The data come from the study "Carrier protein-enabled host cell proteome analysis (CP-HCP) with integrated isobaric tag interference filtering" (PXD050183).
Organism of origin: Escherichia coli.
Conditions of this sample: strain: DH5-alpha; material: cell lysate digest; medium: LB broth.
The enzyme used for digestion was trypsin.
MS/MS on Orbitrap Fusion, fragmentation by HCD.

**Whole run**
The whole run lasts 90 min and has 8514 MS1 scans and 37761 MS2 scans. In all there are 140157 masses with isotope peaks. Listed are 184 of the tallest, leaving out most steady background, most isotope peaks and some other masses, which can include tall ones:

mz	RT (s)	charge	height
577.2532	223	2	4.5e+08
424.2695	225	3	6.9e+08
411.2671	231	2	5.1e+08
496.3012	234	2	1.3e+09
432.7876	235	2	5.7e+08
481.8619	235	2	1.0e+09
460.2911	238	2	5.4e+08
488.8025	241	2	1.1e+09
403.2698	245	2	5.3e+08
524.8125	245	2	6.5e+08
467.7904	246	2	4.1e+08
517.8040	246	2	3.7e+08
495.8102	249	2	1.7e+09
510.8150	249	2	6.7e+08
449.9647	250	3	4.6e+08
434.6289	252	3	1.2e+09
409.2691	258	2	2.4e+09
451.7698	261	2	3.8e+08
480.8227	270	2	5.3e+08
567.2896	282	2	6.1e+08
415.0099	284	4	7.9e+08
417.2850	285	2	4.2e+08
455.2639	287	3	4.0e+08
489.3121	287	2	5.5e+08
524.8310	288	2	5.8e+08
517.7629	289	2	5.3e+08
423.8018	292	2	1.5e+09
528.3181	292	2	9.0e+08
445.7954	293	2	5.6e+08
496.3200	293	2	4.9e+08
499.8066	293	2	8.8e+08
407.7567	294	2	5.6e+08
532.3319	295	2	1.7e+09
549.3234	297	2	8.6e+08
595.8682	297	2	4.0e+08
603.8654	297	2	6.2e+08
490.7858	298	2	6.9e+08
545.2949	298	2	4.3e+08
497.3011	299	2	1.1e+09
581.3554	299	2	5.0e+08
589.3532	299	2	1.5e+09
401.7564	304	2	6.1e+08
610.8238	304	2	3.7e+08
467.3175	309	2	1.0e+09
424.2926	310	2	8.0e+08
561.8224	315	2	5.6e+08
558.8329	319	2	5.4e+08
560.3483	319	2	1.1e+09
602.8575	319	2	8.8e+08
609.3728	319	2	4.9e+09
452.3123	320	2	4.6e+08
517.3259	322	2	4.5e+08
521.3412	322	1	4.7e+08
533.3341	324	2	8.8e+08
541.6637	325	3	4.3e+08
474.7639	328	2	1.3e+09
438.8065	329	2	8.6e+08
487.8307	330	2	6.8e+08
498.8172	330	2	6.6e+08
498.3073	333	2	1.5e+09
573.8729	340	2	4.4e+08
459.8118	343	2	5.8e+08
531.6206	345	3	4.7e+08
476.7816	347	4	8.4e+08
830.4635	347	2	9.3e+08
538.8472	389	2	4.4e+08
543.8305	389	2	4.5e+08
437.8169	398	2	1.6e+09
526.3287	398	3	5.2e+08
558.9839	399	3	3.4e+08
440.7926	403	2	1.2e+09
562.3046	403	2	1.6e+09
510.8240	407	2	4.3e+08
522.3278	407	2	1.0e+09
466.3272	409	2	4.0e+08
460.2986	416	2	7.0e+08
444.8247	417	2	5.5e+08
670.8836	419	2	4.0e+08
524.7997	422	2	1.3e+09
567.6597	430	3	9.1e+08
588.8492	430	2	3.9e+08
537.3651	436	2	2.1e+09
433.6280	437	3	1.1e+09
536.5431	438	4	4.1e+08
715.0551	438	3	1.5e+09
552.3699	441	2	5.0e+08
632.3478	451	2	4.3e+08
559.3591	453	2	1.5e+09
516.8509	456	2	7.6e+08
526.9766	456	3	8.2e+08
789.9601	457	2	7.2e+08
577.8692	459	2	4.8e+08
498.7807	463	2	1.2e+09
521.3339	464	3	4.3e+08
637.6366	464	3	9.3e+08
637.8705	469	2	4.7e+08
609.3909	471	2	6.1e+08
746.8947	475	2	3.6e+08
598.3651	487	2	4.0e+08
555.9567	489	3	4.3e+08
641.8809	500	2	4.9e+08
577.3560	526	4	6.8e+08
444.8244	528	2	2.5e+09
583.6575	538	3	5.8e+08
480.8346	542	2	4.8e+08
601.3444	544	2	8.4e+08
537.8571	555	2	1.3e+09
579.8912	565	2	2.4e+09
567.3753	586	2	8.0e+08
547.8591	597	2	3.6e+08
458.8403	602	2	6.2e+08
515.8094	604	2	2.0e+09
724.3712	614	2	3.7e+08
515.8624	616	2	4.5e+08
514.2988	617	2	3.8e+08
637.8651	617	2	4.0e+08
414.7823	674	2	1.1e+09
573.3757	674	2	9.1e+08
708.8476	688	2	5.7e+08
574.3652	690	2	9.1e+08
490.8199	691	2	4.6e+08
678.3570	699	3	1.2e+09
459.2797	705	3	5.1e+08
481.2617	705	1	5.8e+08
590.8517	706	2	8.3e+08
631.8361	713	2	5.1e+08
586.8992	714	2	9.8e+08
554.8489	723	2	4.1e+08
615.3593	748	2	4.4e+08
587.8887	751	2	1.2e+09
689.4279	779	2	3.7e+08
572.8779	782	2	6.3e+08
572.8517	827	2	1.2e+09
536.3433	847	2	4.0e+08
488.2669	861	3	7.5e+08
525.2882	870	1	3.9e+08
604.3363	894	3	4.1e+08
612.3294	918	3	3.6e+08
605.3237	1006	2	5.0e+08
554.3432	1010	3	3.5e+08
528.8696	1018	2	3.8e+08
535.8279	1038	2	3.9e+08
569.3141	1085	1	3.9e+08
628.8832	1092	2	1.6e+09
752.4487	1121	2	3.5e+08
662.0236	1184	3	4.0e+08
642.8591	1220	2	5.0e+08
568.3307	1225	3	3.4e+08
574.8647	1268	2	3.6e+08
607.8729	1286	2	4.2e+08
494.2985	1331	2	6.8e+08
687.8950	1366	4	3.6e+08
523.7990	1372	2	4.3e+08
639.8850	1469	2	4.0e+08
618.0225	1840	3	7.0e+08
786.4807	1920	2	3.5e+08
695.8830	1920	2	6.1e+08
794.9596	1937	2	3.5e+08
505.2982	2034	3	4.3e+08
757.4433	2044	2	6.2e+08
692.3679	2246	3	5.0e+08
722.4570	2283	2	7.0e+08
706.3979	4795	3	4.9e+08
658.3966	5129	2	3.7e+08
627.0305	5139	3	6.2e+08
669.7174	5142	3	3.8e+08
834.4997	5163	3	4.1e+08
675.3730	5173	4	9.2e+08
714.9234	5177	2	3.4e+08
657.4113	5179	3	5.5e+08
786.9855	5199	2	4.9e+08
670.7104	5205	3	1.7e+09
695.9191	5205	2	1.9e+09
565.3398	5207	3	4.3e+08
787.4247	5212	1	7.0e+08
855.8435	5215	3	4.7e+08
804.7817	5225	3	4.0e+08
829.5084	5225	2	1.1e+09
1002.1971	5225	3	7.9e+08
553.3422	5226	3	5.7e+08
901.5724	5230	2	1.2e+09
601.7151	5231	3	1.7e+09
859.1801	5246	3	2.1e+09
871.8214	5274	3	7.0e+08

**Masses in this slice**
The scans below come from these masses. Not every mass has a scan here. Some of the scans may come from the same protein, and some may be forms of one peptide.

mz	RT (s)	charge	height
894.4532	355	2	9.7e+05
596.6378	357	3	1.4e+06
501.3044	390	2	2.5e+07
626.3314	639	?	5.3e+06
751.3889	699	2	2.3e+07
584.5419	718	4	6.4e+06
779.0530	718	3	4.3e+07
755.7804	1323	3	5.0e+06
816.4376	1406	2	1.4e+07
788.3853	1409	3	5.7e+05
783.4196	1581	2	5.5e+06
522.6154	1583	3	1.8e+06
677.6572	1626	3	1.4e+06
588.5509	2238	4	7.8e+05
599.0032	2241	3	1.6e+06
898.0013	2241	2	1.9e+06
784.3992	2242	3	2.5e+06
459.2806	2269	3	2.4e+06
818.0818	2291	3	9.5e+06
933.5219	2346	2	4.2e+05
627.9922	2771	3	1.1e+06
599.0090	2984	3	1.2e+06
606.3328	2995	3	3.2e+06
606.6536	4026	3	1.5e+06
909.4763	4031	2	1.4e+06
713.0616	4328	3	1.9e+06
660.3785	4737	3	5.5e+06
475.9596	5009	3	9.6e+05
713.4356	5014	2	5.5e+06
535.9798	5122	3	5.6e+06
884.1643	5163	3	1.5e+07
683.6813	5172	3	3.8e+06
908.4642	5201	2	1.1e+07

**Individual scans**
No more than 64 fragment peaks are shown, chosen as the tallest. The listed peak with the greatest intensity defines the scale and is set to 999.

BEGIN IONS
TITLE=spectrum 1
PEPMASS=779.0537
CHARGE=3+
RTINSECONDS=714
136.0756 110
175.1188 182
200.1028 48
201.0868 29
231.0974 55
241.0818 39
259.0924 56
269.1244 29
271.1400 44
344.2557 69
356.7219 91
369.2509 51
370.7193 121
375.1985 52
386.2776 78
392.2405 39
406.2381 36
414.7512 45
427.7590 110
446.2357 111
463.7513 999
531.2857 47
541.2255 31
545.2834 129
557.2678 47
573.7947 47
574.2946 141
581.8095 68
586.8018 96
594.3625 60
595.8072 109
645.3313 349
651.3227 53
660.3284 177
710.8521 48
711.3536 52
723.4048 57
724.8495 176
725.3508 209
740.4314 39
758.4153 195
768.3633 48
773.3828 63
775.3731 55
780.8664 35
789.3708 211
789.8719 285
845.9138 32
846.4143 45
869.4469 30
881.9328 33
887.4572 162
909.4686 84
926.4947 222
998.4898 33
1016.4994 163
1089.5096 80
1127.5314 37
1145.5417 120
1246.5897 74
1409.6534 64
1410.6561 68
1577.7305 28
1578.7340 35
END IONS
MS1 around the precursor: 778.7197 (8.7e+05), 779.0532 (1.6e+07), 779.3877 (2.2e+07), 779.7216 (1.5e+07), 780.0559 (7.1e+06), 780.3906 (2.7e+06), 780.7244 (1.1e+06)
Sequence: (tmt)-RPGAEADYTEEEIAQAAER (near certain)
Protein: Mannonate dehydratase (uxuA, P24215)
Peaks accounted for: {"imm. Y": 136.0756, "y1": 175.1188, "internal AQ": 200.1028, "internal AE": 201.0868, "internal TE": 231.0974, "internal EE-H2O": 241.0818, "internal EE": 259.0924, "internal AQA": 271.1400, "b5++": 370.7193, "y3": 375.1985, "b1": 386.2776, "b6++": 406.2381, "y4": 446.2357, "b7++": 463.7513, "internal PGAEAD": 541.2255, "b8++": 545.2834, "y5-NH3": 557.2678, "y5": 574.2946, "b9-H2O++": 586.8018, "b4-NH3": 594.3625, "b9++": 595.8072, "y6": 645.3313, "b10-H2O++": 651.3227, "b10++": 660.3284, "b5-NH3": 723.4048, "b11++": 724.8495, "b11++ isotope": 725.3508, "b5": 740.4314, "y7": 758.4153, "prec-NH3+++": 773.3828, "b12-NH3++": 780.8664, "b12++": 789.3708, "b12++ isotope": 789.8719, "b13++": 845.9138, "b13++ isotope": 846.4143, "y8-H2O": 869.4469, "y8": 887.4572, "b7-NH3": 909.4686, "b7": 926.4947, "y9-H2O": 998.4898, "y9": 1016.4994, "y10-H2O": 1127.5314, "y10": 1145.5417, "y11": 1246.5897, "y12": 1409.6534, "y12 isotope": 1410.6561, "b12": 1577.7305, "b12 isotope": 1578.7340}

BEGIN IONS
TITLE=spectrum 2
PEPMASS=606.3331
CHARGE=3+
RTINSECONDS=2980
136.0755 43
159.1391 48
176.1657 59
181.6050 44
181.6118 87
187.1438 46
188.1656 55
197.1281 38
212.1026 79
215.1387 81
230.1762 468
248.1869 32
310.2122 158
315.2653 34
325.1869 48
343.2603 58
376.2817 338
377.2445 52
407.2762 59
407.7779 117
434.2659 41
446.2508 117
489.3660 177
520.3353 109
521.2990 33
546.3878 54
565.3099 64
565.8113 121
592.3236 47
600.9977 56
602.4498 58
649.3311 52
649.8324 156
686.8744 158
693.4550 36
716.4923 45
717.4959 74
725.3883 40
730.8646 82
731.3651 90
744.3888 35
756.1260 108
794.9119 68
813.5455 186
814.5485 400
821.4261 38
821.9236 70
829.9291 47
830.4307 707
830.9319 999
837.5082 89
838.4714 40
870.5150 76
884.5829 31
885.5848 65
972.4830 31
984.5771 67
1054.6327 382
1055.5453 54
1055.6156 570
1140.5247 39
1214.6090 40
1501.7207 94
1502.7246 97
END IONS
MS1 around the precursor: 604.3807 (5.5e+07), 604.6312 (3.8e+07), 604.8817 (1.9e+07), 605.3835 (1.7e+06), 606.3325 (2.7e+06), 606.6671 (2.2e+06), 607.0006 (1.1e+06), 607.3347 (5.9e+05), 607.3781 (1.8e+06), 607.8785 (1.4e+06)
Sequence: none found

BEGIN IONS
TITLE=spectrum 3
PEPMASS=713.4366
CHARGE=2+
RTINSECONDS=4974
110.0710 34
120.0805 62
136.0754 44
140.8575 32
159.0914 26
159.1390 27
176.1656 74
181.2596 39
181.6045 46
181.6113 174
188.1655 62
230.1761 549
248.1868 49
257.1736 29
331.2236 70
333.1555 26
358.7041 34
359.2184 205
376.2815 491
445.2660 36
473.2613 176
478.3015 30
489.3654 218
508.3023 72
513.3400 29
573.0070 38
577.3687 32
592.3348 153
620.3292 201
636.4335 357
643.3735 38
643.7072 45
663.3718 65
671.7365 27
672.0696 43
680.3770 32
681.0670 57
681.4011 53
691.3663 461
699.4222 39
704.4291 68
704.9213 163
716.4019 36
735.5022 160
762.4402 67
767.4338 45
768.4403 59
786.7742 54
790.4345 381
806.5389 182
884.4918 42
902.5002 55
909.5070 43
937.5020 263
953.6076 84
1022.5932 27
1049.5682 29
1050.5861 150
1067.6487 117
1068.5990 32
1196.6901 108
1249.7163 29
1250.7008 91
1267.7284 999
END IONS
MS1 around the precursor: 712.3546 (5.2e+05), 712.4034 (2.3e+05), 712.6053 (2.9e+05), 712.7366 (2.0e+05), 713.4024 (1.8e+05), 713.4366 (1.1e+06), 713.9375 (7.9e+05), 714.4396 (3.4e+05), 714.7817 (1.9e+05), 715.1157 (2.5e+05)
Sequence: (tmt)-ENFAVFLK(tmt) (near certain)
Protein: Mannonate dehydratase (uxuA, P24215)
Peaks accounted for: {"imm. F": 120.0805, "a1": 331.2236, "internal NFA": 333.1555, "b1": 359.2184, "y1": 376.2815, "a2": 445.2660, "b2": 473.2613, "y2": 489.3654, "a3": 592.3348, "b3": 620.3292, "y3": 636.4335, "a4": 663.3718, "b4": 691.3663, "prec-H2O++": 704.4291, "prec-NH3++": 704.9213, "y4": 735.5022, "a5": 762.4402, "b5": 790.4345, "y5": 806.5389, "a6": 909.5070, "b6": 937.5020, "y6": 953.6076, "a7": 1022.5932, "b7": 1050.5861, "y7": 1067.6487}

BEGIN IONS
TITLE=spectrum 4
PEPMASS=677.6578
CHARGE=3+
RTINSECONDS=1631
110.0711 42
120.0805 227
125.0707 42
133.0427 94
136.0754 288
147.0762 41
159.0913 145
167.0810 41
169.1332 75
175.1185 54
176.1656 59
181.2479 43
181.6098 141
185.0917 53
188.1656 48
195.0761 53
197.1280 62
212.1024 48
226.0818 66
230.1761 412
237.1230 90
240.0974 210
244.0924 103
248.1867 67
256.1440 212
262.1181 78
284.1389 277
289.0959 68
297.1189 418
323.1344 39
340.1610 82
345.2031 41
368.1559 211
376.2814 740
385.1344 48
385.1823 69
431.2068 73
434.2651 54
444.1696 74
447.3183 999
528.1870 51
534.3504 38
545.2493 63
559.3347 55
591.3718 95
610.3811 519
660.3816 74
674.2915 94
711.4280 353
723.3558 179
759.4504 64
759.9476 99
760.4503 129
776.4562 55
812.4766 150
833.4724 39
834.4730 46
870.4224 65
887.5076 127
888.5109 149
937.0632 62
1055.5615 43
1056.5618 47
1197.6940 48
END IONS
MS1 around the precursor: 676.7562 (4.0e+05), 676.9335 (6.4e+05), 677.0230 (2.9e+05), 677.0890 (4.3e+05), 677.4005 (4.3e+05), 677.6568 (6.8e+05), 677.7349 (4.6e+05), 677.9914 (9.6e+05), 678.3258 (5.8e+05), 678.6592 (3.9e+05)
Sequence: none found

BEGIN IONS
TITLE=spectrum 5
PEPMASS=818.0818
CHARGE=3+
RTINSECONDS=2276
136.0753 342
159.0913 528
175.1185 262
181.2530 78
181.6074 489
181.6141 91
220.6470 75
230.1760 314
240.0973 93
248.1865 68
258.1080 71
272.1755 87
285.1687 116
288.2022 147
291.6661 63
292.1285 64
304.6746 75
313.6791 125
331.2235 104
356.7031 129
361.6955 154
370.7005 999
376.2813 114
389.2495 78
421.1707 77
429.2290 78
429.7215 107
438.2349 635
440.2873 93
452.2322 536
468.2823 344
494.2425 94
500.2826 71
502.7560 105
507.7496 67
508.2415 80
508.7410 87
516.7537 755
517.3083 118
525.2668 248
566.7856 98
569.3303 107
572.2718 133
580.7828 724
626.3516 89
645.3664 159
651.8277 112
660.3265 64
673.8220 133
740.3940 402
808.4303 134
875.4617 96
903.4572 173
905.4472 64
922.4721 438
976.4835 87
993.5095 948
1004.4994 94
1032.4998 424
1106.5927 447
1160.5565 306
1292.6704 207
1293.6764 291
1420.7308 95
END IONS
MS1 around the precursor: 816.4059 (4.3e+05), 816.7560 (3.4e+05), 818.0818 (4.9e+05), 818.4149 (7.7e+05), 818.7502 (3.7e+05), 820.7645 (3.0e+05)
Sequence: (tmt)-THTGNYEQWIANYQQTLR (near certain)
Protein: Mannonate dehydratase (uxuA, P24215)
Peaks accounted for: {"imm. Y": 136.0753, "imm. W": 159.0913, "y1": 175.1185, "internal EQ-H2O": 240.0973, "internal EQ": 258.1080, "b3++": 285.1687, "y2": 288.2022, "internal YQ": 292.1285, "b4-H2O++": 304.6746, "b4++": 313.6791, "b1": 331.2235, "b5-H2O++": 361.6955, "b5++": 370.7005, "y3": 389.2495, "internal YEQ": 421.1707, "a2": 440.2873, "b6++": 452.2322, "b2": 468.2823, "y4-NH3": 500.2826, "b7-H2O++": 507.7496, "b7-NH3++": 508.2415, "b7-NH3++ isotope": 508.7410, "b7++": 516.7537, "y4": 517.3083, "b3": 569.3303, "b8-NH3++": 572.2718, "b8++": 580.7828, "b4": 626.3516, "y5": 645.3664, "b9++": 673.8220, "b5": 740.3940, "y6": 808.4303, "a6": 875.4617, "b6": 903.4572, "y7-NH3": 905.4472, "y7": 922.4721, "y8-NH3": 976.4835, "y8": 993.5095, "a7": 1004.4994, "b7": 1032.4998, "y9": 1106.5927, "b8": 1160.5565, "y10": 1292.6704, "y10 isotope": 1293.6764, "y11": 1420.7308}

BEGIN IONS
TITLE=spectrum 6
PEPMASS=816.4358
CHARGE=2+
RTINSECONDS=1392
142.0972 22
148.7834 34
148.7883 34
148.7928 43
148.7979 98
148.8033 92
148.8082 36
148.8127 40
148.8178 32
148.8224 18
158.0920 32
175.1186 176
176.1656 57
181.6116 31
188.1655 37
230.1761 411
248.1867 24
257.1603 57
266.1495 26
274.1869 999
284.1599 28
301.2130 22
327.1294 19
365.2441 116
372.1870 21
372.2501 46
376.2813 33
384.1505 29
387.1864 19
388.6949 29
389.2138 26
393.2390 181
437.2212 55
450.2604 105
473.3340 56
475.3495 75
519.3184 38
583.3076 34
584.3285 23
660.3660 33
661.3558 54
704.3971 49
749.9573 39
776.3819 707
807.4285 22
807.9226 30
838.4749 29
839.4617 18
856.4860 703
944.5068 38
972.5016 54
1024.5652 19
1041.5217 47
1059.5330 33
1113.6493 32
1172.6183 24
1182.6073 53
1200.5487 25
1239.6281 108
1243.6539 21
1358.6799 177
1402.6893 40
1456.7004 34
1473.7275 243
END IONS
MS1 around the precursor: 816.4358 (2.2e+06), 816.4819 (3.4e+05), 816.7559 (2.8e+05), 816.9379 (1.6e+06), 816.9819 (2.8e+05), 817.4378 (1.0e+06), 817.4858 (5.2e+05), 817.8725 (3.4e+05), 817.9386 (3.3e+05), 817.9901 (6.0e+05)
Sequence: (tmt)-YGPNDPVSLADVR (near certain)
Protein: Mannonate dehydratase (uxuA, P24215)
Peaks accounted for: {"y1-NH3": 158.0920, "y1": 175.1186, "y2-NH3": 257.1603, "internal PVS-H2O": 266.1495, "y2": 274.1869, "internal PVS": 284.1599, "internal PND": 327.1294, "a1": 365.2441, "y3-NH3": 372.1870, "internal GPND": 384.1505, "internal SLAD": 387.1864, "y3": 389.2138, "b1": 393.2390, "b2": 450.2604, "a3": 519.3184, "y11-NH3++": 583.3076, "y6": 660.3660, "b4": 661.3558, "b5": 776.3819, "prec-H2O++": 807.4285, "prec-NH3++": 807.9226, "y8-H2O": 838.4749, "y8-NH3": 839.4617, "y8": 856.4860, "a7": 944.5068, "b7": 972.5016, "b8-H2O": 1041.5217, "b8": 1059.5330, "b9": 1172.6183, "y11": 1182.6073, "y12": 1239.6281, "b10": 1243.6539, "b11": 1358.6799}

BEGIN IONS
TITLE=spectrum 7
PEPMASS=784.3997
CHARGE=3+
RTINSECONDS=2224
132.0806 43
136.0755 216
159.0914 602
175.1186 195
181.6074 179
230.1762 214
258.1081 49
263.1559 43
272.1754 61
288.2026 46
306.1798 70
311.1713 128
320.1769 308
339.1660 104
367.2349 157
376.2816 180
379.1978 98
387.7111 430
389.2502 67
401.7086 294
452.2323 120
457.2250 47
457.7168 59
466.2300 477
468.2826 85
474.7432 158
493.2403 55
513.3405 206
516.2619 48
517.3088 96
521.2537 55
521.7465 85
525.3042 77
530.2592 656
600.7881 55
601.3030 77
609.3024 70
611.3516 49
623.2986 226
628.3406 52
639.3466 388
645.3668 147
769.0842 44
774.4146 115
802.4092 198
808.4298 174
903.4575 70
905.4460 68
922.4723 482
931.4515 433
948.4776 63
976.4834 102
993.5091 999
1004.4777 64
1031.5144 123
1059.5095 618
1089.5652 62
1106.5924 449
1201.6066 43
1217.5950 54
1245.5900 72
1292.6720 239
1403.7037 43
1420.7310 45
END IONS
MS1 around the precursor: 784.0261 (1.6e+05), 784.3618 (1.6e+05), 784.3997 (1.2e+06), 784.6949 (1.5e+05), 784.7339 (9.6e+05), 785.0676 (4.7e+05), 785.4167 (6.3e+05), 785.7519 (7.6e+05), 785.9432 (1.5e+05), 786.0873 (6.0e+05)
Against scan 5, this peptide measures about 101.05 Da lighter. The peaks in common include that scan's y4, y5, y6, y7, y8, y9, y10 and y11. Shifted by that mass, divided by the ion's charge: scan 5's b2 to 367.2349 (b1 here), b3 to 468.2826 (b2 here), b4 to 525.3042 (b3 here), b4++ to 263.1559 (b3++ here), b5 to 639.3466 (b4 here).
Sequence: (tmt)-HTGNYEQWIANYQQTLR (near certain)
Protein: Mannonate dehydratase (uxuA, P24215)
Peaks accounted for: {"imm. Y": 136.0755, "imm. W": 159.0914, "y1": 175.1186, "internal EQ": 258.1081, "b3++": 263.1559, "y2": 288.2026, "b4-H2O++": 311.1713, "b4++": 320.1769, "b1": 367.2349, "y3": 389.2502, "b5++": 401.7086, "b6-H2O++": 457.2250, "b6-NH3++": 457.7168, "b6++": 466.2300, "b2": 468.2826, "y4": 517.3088, "b7-H2O++": 521.2537, "b7-NH3++": 521.7465, "b3": 525.3042, "b7++": 530.2592, "a4": 611.3516, "b8++": 623.2986, "y5-NH3": 628.3406, "b4": 639.3466, "y5": 645.3668, "a5": 774.4146, "b5": 802.4092, "y6": 808.4298, "a6": 903.4575, "y7-NH3": 905.4460, "y7": 922.4723, "b6": 931.4515, "y8-NH3": 976.4834, "y8": 993.5091, "a7": 1031.5144, "b7": 1059.5095, "y9-NH3": 1089.5652, "y9": 1106.5924, "a8": 1217.5950, "b8": 1245.5900, "y10": 1292.6720, "y11-NH3": 1403.7037, "y11": 1420.7310}

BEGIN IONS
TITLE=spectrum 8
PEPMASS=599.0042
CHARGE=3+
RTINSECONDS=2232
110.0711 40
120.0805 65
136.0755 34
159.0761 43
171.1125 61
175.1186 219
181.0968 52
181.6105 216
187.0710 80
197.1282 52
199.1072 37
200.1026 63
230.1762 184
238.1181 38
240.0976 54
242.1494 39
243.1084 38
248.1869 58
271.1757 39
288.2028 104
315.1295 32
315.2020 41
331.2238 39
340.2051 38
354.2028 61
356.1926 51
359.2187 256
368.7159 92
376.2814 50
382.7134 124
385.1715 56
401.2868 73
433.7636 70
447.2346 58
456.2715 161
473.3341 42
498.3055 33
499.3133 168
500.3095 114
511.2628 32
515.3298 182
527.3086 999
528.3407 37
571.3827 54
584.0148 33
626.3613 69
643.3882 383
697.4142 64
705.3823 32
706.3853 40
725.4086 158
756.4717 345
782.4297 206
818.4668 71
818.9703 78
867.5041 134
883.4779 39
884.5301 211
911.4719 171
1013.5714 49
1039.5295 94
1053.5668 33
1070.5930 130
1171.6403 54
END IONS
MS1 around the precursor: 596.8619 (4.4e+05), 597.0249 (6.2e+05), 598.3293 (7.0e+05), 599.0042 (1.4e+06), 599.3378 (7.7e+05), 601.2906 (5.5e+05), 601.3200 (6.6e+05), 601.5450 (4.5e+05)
Sequence: (tmt)-EPAPTGEQLQNILR (near certain)
Protein: Putative NAD(P)H nitroreductase YdjA (ydjA, P0ACY2)
Peaks accounted for: {"internal TG": 159.0761, "internal PT-CO": 171.1125, "y1": 175.1186, "internal PT-H2O": 181.0968, "internal GE": 187.0710, "internal PT": 199.1072, "internal QL": 242.1494, "internal QN": 243.1084, "y2-NH3": 271.1757, "y2": 288.2028, "internal GEQ": 315.1295, "internal LQN": 356.1926, "internal PTGE": 385.1715, "y3": 401.2868, "y4-NH3": 498.3055, "a3": 499.3133, "y4": 515.3298, "b3": 527.3086, "y5-NH3": 626.3613, "y5": 643.3882, "b5": 725.4086, "y6": 756.4717, "b6": 782.4297, "y7-NH3": 867.5041, "a7": 883.4779, "y7": 884.5301, "b7": 911.4719, "y8": 1013.5714, "b8": 1039.5295, "y9-NH3": 1053.5668, "y9": 1070.5930, "y10": 1171.6403}

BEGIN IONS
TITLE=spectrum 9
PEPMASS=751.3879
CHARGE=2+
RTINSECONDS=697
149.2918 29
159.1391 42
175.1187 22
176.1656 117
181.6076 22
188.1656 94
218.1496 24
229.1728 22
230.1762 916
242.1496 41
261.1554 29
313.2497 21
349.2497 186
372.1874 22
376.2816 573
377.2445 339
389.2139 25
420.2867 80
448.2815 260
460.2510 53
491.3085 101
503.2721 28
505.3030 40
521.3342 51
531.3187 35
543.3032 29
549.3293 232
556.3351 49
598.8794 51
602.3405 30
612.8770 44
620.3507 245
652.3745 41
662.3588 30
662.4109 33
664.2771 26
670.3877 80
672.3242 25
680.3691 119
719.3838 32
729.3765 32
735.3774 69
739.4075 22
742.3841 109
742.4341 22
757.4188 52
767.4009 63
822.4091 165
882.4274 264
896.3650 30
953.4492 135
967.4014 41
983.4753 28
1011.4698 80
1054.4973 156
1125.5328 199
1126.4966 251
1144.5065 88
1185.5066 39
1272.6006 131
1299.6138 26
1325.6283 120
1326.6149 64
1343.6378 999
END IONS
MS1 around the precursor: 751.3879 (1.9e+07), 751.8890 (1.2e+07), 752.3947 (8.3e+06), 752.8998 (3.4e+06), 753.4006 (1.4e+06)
Sequence: (tmt)-FATMSDEDK(tmt) (near certain)
Protein: Mannonate dehydratase (uxuA, P24215)
Peaks accounted for: {"a1": 349.2497, "y1": 376.2816, "b1": 377.2445, "a2": 420.2867, "b2": 448.2815, "y2": 491.3085, "a3": 521.3342, "b3-H2O": 531.3187, "b3": 549.3293, "y3-H2O": 602.3405, "y3": 620.3507, "a4": 652.3745, "b4-H2O": 662.3588, "b4": 680.3691, "y4": 735.3774, "a5": 739.4075, "prec-H2O++": 742.3841, "b5": 767.4009, "y5": 822.4091, "b6": 882.4274, "y6": 953.4492, "a7": 983.4753, "b7": 1011.4698, "y7": 1054.4973, "y8": 1125.5328, "b8": 1126.4966}

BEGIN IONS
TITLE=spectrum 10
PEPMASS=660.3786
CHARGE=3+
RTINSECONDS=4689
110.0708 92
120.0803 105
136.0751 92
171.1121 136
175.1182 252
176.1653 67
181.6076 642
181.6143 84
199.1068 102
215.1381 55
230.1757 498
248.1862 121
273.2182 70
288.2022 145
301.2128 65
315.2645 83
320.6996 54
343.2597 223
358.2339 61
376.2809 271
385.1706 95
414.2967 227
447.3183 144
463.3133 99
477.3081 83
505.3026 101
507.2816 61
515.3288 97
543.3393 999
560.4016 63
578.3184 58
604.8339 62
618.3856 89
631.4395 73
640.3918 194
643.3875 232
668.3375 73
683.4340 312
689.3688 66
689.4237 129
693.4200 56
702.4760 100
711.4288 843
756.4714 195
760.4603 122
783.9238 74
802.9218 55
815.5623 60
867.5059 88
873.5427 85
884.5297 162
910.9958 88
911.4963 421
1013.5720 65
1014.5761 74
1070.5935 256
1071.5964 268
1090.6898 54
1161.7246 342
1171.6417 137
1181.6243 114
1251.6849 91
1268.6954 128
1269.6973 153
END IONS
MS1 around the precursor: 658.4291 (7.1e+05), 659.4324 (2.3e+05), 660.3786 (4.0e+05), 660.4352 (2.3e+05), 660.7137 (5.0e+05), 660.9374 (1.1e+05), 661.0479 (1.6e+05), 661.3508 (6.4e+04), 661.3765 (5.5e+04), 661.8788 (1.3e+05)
Compared with scan 8, the neutral mass is about 184.12 Da heavier. The peaks in common include scan 8's y2, y4, y5, y6, y7, y8, y9 and y10. Shifted by that mass: scan 8's b3 to 711.4288 (b5 here).
Sequence: (tmt)-LAEPAPTGEQLQNILR (near certain)
Protein: Putative NAD(P)H nitroreductase YdjA (ydjA, P0ACY2)
Peaks accounted for: {"internal PT-CO": 171.1121, "y1": 175.1182, "internal PT": 199.1068, "y2": 288.2022, "internal PTGE": 385.1706, "y4": 515.3288, "b4": 640.3918, "y5": 643.3875, "b5": 711.4288, "y6": 756.4714, "y7-NH3": 867.5059, "y7": 884.5297, "y8": 1013.5720, "y8 isotope": 1014.5761, "y9": 1070.5935, "y9 isotope": 1071.5964, "y10": 1171.6417, "y11": 1268.6954, "y11 isotope": 1269.6973}

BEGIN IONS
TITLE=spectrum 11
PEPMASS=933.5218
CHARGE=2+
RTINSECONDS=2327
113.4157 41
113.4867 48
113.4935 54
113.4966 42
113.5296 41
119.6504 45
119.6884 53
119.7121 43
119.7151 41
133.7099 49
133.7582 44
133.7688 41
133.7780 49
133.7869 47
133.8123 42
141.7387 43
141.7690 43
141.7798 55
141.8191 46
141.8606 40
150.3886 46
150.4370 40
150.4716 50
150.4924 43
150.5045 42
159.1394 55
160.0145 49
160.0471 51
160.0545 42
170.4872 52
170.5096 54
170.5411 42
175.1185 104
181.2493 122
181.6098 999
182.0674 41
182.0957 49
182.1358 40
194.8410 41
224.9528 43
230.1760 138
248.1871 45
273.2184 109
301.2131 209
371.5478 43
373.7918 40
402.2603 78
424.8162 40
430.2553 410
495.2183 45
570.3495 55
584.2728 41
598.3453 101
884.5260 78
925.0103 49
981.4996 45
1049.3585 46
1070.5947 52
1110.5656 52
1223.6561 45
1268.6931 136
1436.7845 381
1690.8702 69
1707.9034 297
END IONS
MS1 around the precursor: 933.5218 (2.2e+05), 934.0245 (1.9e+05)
Compared with scan 8, this peptide measures about 71.04 Da heavier. Shared peaks include that scan's y1, y7 and y9. Moved by the same mass: scan 8's b3 to 598.3453 (b4 here), b8 to 1110.5656 (b9 here).
Sequence: (tmt)-AEPAPTGEQLQNILR (near certain)
Protein: Putative NAD(P)H nitroreductase YdjA (ydjA, P0ACY2)
Peaks accounted for: {"y1": 175.1185, "b1": 301.2131, "a2": 402.2603, "b2": 430.2553, "a4": 570.3495, "b4": 598.3453, "y7": 884.5260, "prec-NH3++": 925.0103, "y9": 1070.5947, "b9": 1110.5656, "b10": 1223.6561, "y11": 1268.6931, "y13": 1436.7845}

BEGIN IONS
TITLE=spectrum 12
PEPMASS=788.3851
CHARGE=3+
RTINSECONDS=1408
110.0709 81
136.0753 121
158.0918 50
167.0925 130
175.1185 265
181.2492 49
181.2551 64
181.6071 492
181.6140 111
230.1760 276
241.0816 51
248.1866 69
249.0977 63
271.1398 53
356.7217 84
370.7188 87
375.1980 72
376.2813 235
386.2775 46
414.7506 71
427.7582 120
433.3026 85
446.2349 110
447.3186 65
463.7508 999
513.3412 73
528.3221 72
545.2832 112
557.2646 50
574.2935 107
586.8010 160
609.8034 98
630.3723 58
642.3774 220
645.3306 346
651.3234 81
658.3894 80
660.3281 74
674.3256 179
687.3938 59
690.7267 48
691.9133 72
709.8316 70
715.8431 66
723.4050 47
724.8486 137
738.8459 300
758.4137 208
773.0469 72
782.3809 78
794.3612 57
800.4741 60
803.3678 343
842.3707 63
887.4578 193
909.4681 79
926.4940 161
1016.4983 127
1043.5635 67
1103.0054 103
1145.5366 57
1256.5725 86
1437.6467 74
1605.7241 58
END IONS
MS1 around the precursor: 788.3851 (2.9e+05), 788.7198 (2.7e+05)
Relative to scan 1, this peptide measures about 27.99 Da heavier. Recurring here: that scan's y3, y4, y5, y6, y7, y8, y9 and y10. Moved by the same mass, divided by the ion's charge: that scan's b9++ to 609.8034, b10++ to 674.3256, b11++ to 738.8459, b12 to 1605.7241, b12++ to 803.3678.
Sequence: (tmt)-RPGAEADYT(fo)EEEIAQAAER (very likely)
Protein: Mannonate dehydratase (uxuA, P24215)
Peaks accounted for: {"imm. Y": 136.0753, "y1-NH3": 158.0918, "y1": 175.1185, "internal AQA": 271.1398, "b5++": 370.7188, "y3": 375.1980, "b1": 386.2775, "y4": 446.2349, "b7++": 463.7508, "b8++": 545.2832, "y5-NH3": 557.2646, "y5": 574.2935, "b9++": 609.8034, "y6": 645.3306, "b10++": 674.3256, "b5-NH3": 723.4050, "b11++": 738.8459, "y7": 758.4137, "prec-H2O+++": 782.3809, "b12-H2O++": 794.3612, "b12++": 803.3678, "y8": 887.4578, "b7-NH3": 909.4681, "b7": 926.4940, "y9": 1016.4983, "y10": 1145.5366, "y11-H2O": 1256.5725, "y12": 1437.6467, "b12": 1605.7241}

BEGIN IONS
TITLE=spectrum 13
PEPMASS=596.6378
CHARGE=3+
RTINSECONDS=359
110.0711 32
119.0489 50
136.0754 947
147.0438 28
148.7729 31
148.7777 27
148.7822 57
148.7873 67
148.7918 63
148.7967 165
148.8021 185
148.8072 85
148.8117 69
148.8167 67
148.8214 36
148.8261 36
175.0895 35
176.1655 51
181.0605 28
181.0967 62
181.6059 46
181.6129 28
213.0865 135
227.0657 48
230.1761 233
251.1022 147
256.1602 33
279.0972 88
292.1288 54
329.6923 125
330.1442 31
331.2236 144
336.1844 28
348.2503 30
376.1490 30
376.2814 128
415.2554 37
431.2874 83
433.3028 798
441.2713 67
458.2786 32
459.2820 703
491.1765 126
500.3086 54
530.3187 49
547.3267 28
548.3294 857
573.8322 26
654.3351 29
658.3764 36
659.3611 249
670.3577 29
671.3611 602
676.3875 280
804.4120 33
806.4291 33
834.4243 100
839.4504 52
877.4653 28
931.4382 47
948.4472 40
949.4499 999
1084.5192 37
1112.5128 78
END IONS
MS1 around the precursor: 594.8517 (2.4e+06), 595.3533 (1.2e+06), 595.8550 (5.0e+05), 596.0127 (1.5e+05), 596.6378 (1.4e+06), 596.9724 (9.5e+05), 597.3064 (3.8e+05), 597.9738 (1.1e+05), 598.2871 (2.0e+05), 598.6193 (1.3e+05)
Sequence: (tmt)-TQPDYDYQDGK(tmt) (near certain)
Protein: Uncharacterized protein YggE (yggE, P0ADS7)
Peaks accounted for: {"imm. Y": 136.0754, "internal PD": 213.0865, "internal DY-CO": 251.1022, "internal DY": 279.0972, "internal YQ": 292.1288, "y4-H2O++": 329.6923, "b1": 331.2236, "y1": 376.2814, "a2": 431.2874, "y2": 433.3028, "b2-H2O": 441.2713, "b2": 459.2820, "y3-H2O": 530.3187, "y3": 548.3294, "b4-NH3": 654.3351, "y4-H2O": 658.3764, "y4-NH3": 659.3611, "b4": 671.3611, "y4": 676.3875, "a5": 806.4291, "b5": 834.4243, "y5": 839.4504, "b6-H2O": 931.4382, "b6": 949.4499, "a7": 1084.5192, "b7": 1112.5128}

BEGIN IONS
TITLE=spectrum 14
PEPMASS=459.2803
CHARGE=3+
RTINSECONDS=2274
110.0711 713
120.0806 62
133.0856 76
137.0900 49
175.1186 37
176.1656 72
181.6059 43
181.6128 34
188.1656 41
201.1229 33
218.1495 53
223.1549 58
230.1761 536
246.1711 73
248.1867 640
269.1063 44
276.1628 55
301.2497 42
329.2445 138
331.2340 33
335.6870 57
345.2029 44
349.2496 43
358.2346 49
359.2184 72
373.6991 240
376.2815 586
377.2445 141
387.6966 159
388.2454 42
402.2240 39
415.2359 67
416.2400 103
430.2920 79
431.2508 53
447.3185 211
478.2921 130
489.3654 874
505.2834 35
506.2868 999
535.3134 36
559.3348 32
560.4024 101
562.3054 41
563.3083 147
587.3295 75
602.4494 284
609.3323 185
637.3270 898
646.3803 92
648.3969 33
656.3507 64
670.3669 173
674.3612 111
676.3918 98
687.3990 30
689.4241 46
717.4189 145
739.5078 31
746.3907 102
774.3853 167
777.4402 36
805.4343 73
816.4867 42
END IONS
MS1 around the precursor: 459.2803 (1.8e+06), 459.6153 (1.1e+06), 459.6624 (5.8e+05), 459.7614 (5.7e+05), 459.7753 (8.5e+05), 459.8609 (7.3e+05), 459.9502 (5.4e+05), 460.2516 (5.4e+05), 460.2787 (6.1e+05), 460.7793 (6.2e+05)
Sequence: (tmt)-FEMHILK(tmt) (near certain)
Protein: Mannonate dehydratase (uxuA, P24215)
Peaks accounted for: {"imm. H": 110.0711, "imm. F": 120.0806, "a1": 349.2496, "y1": 376.2815, "b1": 377.2445, "b4++": 387.6966, "a2": 478.2921, "y2": 489.3654, "b2": 506.2868, "y3": 602.4494, "a3": 609.3323, "b3": 637.3270, "y4": 739.5078, "a4": 746.3907, "b4": 774.3853}

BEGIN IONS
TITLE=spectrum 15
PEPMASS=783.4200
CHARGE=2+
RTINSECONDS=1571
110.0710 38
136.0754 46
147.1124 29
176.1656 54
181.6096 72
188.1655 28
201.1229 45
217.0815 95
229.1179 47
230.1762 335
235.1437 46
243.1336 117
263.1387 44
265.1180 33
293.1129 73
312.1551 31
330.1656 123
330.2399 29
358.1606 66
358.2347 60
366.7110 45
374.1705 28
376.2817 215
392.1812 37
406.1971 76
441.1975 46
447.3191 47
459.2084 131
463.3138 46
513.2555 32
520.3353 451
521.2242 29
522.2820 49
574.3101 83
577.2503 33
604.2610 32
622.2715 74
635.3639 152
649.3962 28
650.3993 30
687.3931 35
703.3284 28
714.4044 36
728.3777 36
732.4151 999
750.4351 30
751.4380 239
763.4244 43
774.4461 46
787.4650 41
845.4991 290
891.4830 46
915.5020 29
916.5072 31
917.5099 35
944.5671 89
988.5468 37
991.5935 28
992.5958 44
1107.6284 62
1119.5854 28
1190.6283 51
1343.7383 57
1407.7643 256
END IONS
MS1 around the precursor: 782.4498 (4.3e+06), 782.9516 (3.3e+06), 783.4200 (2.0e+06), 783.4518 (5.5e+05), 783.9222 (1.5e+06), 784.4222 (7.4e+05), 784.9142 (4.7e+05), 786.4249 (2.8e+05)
Sequence: TDLEYVLPDGSK(tmt) (near certain)
Protein: Mannonate dehydratase (uxuA, P24215)
Peaks accounted for: {"imm. Y": 136.0754, "internal DL-CO": 201.1229, "b2": 217.0815, "internal DL": 229.1179, "internal YV-CO": 235.1437, "internal LE": 243.1336, "internal YV": 263.1387, "internal EY-CO": 265.1180, "internal EY": 293.1129, "b3-H2O": 312.1551, "b3": 330.1656, "internal DLE": 358.1606, "internal EYV-H2O": 374.1705, "y1": 376.2817, "internal EYV": 392.1812, "internal LEY": 406.1971, "b4-H2O": 441.1975, "b4": 459.2084, "y2": 463.3138, "y3": 520.3353, "internal DLEY": 521.2242, "b5-H2O": 604.2610, "b5": 622.2715, "y4": 635.3639, "b6-H2O": 703.3284, "y5-H2O": 714.4044, "y5": 732.4151, "y6": 845.4991, "y7": 944.5671, "y8": 1107.6284}

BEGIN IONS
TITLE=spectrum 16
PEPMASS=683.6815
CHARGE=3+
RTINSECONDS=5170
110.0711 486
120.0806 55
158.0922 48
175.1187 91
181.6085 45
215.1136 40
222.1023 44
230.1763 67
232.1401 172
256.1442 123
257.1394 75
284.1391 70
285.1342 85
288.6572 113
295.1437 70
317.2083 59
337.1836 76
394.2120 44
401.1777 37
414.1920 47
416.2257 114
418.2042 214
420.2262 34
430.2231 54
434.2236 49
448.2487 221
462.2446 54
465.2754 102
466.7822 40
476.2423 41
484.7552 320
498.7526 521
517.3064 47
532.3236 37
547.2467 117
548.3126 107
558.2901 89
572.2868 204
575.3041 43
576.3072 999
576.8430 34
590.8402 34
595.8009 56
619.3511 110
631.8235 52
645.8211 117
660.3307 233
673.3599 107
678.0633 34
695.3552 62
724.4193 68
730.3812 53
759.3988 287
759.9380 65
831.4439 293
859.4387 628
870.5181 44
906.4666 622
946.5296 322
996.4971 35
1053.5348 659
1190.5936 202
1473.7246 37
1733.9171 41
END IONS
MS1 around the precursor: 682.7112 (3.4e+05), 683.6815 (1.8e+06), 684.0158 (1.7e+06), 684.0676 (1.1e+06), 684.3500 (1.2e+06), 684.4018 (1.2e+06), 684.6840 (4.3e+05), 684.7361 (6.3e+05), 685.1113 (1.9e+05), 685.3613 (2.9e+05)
Sequence: (tmt)-SMQPWHFFVIEGEGR (near certain)
Protein: Putative NAD(P)H nitroreductase YdjA (ydjA, P0ACY2)
Peaks accounted for: {"imm. H": 110.0711, "imm. F": 120.0806, "y1-NH3": 158.0922, "y1": 175.1187, "y2-NH3": 215.1136, "y2": 232.1401, "internal PW-CO": 256.1442, "internal HF-CO": 257.1394, "internal PW": 284.1391, "internal HF": 285.1342, "internal FF": 295.1437, "internal FFV": 394.2120, "y4-NH3": 401.1777, "y4": 418.2042, "b6++": 498.7526, "y5": 547.2467, "b3-H2O": 558.2901, "b7++": 572.2868, "y10++": 595.8009, "b8++": 645.8211, "y6": 660.3307, "b4": 673.3599, "b9++": 695.3552, "y7": 759.3988, "a5": 831.4439, "b5": 859.4387, "y8": 906.4666, "b6": 996.4971, "y9": 1053.5348, "y10": 1190.5936, "y12": 1473.7246}

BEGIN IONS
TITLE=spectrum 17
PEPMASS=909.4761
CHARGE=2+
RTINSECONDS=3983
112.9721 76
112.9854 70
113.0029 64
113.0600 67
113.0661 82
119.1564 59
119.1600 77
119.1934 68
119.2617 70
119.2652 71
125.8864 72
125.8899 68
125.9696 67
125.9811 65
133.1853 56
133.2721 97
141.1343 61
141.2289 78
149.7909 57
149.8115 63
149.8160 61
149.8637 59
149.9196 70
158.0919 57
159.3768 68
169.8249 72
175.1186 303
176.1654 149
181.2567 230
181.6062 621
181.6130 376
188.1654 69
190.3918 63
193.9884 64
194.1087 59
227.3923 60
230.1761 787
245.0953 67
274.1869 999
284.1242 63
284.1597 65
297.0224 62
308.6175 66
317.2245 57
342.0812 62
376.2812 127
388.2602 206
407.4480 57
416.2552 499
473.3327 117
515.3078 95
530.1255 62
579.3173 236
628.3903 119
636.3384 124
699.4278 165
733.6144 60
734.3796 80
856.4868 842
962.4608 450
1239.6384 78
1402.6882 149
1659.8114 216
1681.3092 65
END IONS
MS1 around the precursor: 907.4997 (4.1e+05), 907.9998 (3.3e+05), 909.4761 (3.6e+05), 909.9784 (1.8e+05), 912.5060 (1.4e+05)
Relative to scan 6, the neutral mass is about 186.08 Da heavier. Shared peaks include scan 6's y1, y2, y8 and y12. Moved by the same mass: that scan's b1 to 579.3173 (b2 here), b2 to 636.3384 (b3 here), b5 to 962.4608 (b6 here).
Sequence: (tmt)-WYGPNDPVSLADVR (very likely)
Protein: Mannonate dehydratase (uxuA, P24215)
Peaks accounted for: {"y1-NH3": 158.0919, "y1": 175.1186, "y2": 274.1869, "internal PVS": 284.1597, "a1": 388.2602, "b1": 416.2552, "b2": 579.3173, "b3": 636.3384, "y8": 856.4868, "b6": 962.4608, "y12": 1239.6384, "y13": 1402.6882}

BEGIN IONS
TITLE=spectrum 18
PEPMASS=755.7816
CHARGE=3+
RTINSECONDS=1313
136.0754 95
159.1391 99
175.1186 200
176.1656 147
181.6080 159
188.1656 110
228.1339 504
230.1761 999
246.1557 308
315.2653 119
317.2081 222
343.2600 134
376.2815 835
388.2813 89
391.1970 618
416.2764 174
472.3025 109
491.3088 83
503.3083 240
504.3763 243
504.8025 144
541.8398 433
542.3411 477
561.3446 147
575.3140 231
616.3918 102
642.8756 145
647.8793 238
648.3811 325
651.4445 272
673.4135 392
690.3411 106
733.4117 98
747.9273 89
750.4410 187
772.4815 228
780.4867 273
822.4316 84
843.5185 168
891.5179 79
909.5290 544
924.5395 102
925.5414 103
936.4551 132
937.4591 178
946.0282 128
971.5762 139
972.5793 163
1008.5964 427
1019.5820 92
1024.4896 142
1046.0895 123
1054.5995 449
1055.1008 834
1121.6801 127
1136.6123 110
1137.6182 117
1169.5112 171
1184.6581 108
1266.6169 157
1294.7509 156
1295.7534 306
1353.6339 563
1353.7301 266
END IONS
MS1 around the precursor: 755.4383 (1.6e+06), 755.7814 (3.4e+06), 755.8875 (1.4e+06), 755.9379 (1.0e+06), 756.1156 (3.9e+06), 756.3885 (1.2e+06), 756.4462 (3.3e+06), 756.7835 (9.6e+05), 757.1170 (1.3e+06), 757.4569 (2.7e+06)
Sequence: (tmt)-SVSLGVAQPDAYK(tmt)DK(tmt) (near certain)
Protein: Uncharacterized protein YggE (yggE, P0ADS7)
Peaks accounted for: {"imm. Y": 136.0754, "internal GVA": 228.1339, "y2++": 246.1557, "b1": 317.2081, "y1": 376.2815, "a2": 388.2813, "b2": 416.2764, "y2": 491.3088, "b3": 503.3083, "y5++": 541.8398, "y5++ isotope": 542.3411, "b4": 616.3918, "y7++": 647.8793, "y7++ isotope": 648.3811, "b5": 673.4135, "b6": 772.4815, "b7": 843.5185, "y13++": 925.5414, "b8": 971.5762, "b8 isotope": 972.5793, "y7": 1294.7509}

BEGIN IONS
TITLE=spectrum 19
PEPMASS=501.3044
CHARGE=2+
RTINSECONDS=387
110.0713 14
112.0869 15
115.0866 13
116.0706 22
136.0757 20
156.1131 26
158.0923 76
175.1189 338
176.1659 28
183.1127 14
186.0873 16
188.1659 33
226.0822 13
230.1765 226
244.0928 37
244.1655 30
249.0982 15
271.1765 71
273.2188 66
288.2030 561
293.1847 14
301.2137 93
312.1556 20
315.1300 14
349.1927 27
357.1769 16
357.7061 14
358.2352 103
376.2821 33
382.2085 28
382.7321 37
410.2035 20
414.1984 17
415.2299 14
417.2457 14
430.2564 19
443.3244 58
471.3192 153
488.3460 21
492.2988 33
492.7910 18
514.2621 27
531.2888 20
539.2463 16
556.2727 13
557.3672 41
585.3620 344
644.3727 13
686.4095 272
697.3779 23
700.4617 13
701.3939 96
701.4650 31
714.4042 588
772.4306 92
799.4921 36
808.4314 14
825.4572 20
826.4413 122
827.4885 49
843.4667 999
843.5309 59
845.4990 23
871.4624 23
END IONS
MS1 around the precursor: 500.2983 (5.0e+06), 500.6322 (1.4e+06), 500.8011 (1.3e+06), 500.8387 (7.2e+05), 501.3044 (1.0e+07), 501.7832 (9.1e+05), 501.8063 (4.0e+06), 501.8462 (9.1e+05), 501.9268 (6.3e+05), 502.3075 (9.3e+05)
Sequence: (tmt)-AGLNEIR (near certain)
Protein: Uncharacterized protein YggE (yggE, P0ADS7)
Peaks accounted for: {"imm. R-NH3": 112.0869, "y1-NH3": 158.0923, "y1": 175.1189, "internal NE-H2O": 226.0822, "internal NE": 244.0928, "y2-NH3": 271.1765, "y2": 288.2030, "internal LNE": 357.1769, "internal GLNE": 414.1984, "y3": 417.2457, "prec-H2O++": 492.2988, "prec-NH3++": 492.7910, "y4-NH3": 514.2621, "y4": 531.2888, "b4": 585.3620, "y5": 644.3727, "b5-NH3": 697.3779, "y6": 701.3939, "b5": 714.4042, "a6": 799.4921, "b6": 827.4885}

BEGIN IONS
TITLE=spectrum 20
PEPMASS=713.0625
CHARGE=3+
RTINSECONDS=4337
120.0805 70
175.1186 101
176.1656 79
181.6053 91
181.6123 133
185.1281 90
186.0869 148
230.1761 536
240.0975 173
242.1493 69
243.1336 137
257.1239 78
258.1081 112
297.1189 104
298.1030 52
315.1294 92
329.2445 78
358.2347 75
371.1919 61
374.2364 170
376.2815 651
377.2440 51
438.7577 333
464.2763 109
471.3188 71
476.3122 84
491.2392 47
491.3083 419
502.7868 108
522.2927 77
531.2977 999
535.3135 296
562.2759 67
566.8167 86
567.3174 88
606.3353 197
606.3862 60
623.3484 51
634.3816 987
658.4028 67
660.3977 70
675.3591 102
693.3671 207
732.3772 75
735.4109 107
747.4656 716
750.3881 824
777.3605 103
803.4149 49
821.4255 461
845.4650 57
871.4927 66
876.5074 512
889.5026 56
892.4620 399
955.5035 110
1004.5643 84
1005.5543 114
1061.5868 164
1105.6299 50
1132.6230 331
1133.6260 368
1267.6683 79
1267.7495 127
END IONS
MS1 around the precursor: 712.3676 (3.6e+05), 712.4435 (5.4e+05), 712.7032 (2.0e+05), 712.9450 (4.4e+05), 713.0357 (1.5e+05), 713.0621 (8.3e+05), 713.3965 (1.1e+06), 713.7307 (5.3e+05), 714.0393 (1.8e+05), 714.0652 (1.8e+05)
Sequence: (tmt)-FSAVLEQGAIAAGSDDK(tmt) (near certain)
Protein: Putative NAD(P)H nitroreductase YdjA (ydjA, P0ACY2)
Peaks accounted for: {"imm. F": 120.0805, "internal AI": 185.1281, "internal QG": 186.0869, "internal EQ-H2O": 240.0975, "internal LE": 243.1336, "internal QGA": 257.1239, "internal EQ": 258.1081, "y1": 376.2815, "b1": 377.2440, "b2": 464.2763, "y2": 491.3083, "b3": 535.3135, "y10++": 567.3174, "y3": 606.3353, "a4": 606.3862, "b4": 634.3816, "y4-H2O": 675.3591, "y4": 693.3671, "y5-H2O": 732.3772, "b5": 747.4656, "y5": 750.3881, "y6-H2O": 803.4149, "y6": 821.4255, "b6": 876.5074, "y7": 892.4620, "b7": 1004.5643, "y8": 1005.5543, "b8": 1061.5868, "b9": 1132.6230, "y10": 1133.6260}

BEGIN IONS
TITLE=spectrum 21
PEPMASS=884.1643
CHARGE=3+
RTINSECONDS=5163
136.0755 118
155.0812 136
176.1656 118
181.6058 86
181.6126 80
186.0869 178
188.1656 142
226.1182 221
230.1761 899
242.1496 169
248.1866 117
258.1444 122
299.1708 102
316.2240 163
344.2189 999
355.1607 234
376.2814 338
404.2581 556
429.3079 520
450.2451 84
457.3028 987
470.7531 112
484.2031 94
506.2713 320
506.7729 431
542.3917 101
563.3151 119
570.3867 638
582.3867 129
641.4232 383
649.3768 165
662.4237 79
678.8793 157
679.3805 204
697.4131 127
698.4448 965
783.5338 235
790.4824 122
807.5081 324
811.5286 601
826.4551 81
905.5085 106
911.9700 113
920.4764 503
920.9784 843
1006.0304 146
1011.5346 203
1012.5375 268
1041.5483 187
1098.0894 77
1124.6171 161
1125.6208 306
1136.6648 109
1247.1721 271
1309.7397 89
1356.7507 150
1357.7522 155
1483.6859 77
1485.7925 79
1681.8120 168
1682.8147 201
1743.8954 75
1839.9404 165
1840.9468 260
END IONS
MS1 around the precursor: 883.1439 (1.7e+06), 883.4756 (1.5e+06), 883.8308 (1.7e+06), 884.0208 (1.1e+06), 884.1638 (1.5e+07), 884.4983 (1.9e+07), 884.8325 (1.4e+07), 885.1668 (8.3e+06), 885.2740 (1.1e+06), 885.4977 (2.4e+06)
Sequence: (tmt)-NIIAGLPGAEEGYTLDQFRK(tmt) (near certain)
Protein: Mannonate dehydratase (uxuA, P24215)
Peaks accounted for: {"imm. Y": 136.0755, "internal PG": 155.0812, "internal PGA": 226.1182, "internal IAG": 242.1496, "a1": 316.2240, "b1": 344.2189, "internal PGAE": 355.1607, "y1": 376.2814, "y4++": 404.2581, "a2": 429.3079, "b2": 457.3028, "internal PGAEE": 484.2031, "a3": 542.3917, "b3": 570.3867, "b4": 641.4232, "y3-NH3": 662.4237, "y9++": 678.8793, "y9++ isotope": 679.3805, "b5": 698.4448, "a6": 783.5338, "y4-NH3": 790.4824, "y4": 807.5081, "b6": 811.5286, "y5-NH3": 905.5085, "y14-NH3++": 911.9700, "y14++": 920.4764, "y14++ isotope": 920.9784, "y7": 1136.6648, "y9": 1356.7507, "y9 isotope": 1357.7522, "y10": 1485.7925, "y14": 1839.9404, "y14 isotope": 1840.9468}

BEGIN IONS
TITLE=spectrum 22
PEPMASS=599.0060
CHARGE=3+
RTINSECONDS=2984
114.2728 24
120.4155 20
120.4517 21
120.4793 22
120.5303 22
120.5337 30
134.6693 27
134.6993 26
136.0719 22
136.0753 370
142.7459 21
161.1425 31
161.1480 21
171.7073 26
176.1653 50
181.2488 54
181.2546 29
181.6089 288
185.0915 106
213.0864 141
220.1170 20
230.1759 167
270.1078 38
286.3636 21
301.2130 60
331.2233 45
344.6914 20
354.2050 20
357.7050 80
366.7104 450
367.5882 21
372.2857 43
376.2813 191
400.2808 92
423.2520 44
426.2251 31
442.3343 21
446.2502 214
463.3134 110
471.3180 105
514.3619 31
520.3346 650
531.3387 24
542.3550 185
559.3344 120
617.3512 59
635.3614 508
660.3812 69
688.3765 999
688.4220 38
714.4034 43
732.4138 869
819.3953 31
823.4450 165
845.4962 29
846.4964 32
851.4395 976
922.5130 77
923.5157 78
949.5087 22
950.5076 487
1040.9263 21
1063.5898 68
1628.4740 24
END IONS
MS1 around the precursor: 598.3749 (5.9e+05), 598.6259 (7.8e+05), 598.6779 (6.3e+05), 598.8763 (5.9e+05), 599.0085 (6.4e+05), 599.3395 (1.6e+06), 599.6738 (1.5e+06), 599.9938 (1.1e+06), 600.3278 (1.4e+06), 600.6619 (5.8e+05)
Compared with scan 15, this peptide measures about 229.17 Da heavier. Recurring here: scan 15's y1, y2, y3, y4, y5 and y6. Moved by the same mass: that scan's b2 to 446.2502, b3 to 559.3344, b4 to 688.3765, b5 to 851.4395.
Sequence: (tmt)-TDLEYVLPDGSK(tmt) (near certain)
Protein: Mannonate dehydratase (uxuA, P24215)
Peaks accounted for: {"imm. Y": 136.0753, "internal PD-CO": 185.0915, "internal PD": 213.0864, "internal PDG": 270.1078, "b1": 331.2233, "y5-H2O++": 357.7050, "y5++": 366.7104, "y1": 376.2813, "y6++": 423.2520, "b2": 446.2502, "y2": 463.3134, "y3": 520.3346, "a3": 531.3387, "b3": 559.3344, "y4-H2O": 617.3512, "y4": 635.3614, "a4": 660.3812, "b4": 688.3765, "y5-H2O": 714.4034, "y5": 732.4138, "a5": 823.4450, "y6": 845.4962, "b5": 851.4395, "a6": 922.5130, "a6 isotope": 923.5157, "b6": 950.5076, "b7": 1063.5898}

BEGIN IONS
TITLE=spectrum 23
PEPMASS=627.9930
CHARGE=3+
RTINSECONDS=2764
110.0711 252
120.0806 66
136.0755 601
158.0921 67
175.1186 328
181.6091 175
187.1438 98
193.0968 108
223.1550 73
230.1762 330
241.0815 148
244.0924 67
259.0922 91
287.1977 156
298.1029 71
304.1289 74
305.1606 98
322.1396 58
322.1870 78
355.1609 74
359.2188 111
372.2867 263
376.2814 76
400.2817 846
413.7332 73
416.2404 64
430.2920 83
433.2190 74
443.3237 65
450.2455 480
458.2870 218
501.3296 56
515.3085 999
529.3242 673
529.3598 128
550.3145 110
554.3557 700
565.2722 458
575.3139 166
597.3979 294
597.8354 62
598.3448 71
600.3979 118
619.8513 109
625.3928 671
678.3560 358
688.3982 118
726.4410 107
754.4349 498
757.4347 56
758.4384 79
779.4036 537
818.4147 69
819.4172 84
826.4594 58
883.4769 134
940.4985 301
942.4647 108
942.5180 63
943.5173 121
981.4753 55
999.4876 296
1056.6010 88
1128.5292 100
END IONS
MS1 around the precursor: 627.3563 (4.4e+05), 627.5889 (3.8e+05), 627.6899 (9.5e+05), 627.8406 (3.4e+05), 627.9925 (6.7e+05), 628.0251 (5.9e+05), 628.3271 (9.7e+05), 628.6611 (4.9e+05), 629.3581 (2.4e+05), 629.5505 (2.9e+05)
Sequence: (tmt)-GLPGAEEGYTLDQFR (near certain)
Protein: Mannonate dehydratase (uxuA, P24215)
Peaks accounted for: {"imm. F": 120.0806, "imm. Y": 136.0755, "y1-NH3": 158.0921, "y1": 175.1186, "internal EE-H2O": 241.0815, "internal DQ": 244.0924, "internal EE": 259.0922, "internal GYT-H2O": 304.1289, "y2-NH3": 305.1606, "internal GYT": 322.1396, "y2": 322.1870, "internal PGAE": 355.1609, "y3-NH3": 433.2190, "y3": 450.2455, "y4": 565.2722, "b5": 625.3928, "y5": 678.3560, "b6": 754.4349, "y6": 779.4036, "b7": 883.4769, "b8": 940.4985, "y7": 942.4647, "y8-H2O": 981.4753, "y8": 999.4876, "y9": 1128.5292}

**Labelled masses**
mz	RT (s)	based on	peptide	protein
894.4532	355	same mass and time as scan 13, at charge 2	(tmt)-TQPDYDYQDGK(tmt)	yggE
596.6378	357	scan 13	(tmt)-TQPDYDYQDGK(tmt)	yggE
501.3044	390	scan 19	(tmt)-AGLNEIR	yggE
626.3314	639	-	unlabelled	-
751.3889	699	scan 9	(tmt)-FATMSDEDK(tmt)	uxuA
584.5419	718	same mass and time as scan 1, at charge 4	(tmt)-RPGAEADYTEEEIAQAAER	uxuA
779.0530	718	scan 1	(tmt)-RPGAEADYTEEEIAQAAER	uxuA
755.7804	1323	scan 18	(tmt)-SVSLGVAQPDAYK(tmt)DK(tmt)	yggE
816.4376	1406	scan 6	(tmt)-YGPNDPVSLADVR	uxuA
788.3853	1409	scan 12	(tmt)-RPGAEADYT(fo)EEEIAQAAER	uxuA
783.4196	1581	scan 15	TDLEYVLPDGSK(tmt)	uxuA
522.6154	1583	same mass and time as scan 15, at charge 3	TDLEYVLPDGSK(tmt)	uxuA
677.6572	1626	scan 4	unlabelled	-
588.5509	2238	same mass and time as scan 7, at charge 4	(tmt)-HTGNYEQWIANYQQTLR	uxuA
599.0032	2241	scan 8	(tmt)-EPAPTGEQLQNILR	ydjA
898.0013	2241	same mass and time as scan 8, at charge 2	(tmt)-EPAPTGEQLQNILR	ydjA
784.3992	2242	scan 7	(tmt)-HTGNYEQWIANYQQTLR	uxuA
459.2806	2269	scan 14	(tmt)-FEMHILK(tmt)	uxuA
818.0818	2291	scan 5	(tmt)-THTGNYEQWIANYQQTLR	uxuA
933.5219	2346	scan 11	(tmt)-AEPAPTGEQLQNILR	ydjA
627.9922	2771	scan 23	(tmt)-GLPGAEEGYTLDQFR	uxuA
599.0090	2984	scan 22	(tmt)-TDLEYVLPDGSK(tmt)	uxuA
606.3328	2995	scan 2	unlabelled	-
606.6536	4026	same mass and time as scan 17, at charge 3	(tmt)-WYGPNDPVSLADVR	uxuA
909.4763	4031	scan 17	(tmt)-WYGPNDPVSLADVR	uxuA
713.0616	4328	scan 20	(tmt)-FSAVLEQGAIAAGSDDK(tmt)	ydjA
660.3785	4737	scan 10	(tmt)-LAEPAPTGEQLQNILR	ydjA
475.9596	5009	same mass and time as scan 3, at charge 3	(tmt)-ENFAVFLK(tmt)	uxuA
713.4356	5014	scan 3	(tmt)-ENFAVFLK(tmt)	uxuA
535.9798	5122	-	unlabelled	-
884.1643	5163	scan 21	(tmt)-NIIAGLPGAEEGYTLDQFRK(tmt)	uxuA
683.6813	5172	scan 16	(tmt)-SMQPWHFFVIEGEGR	ydjA
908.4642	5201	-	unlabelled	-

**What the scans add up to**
- Scans 1, 3, 5, 6, 7, 9, 12, 14, 15, 17, 21, 22 and 23: 11 peptides of Mannonate dehydratase (uxuA, P24215). These scans cover residues 7-20, 73-90, 113-124, 136-170, 176-195 and 210-217 of its 394 residues.
- Scans 8, 10, 11, 16 and 20: 5 peptides of Putative NAD(P)H nitroreductase YdjA (ydjA, P0ACY2). These scans cover residues 16-31, 41-55 and 58-74 of its 183 residues.
- Scans 13, 18 and 19: 3 peptides of Uncharacterized protein YggE (yggE, P0ADS7). These scans cover residues 93-103 and 135-156 of its 246 residues.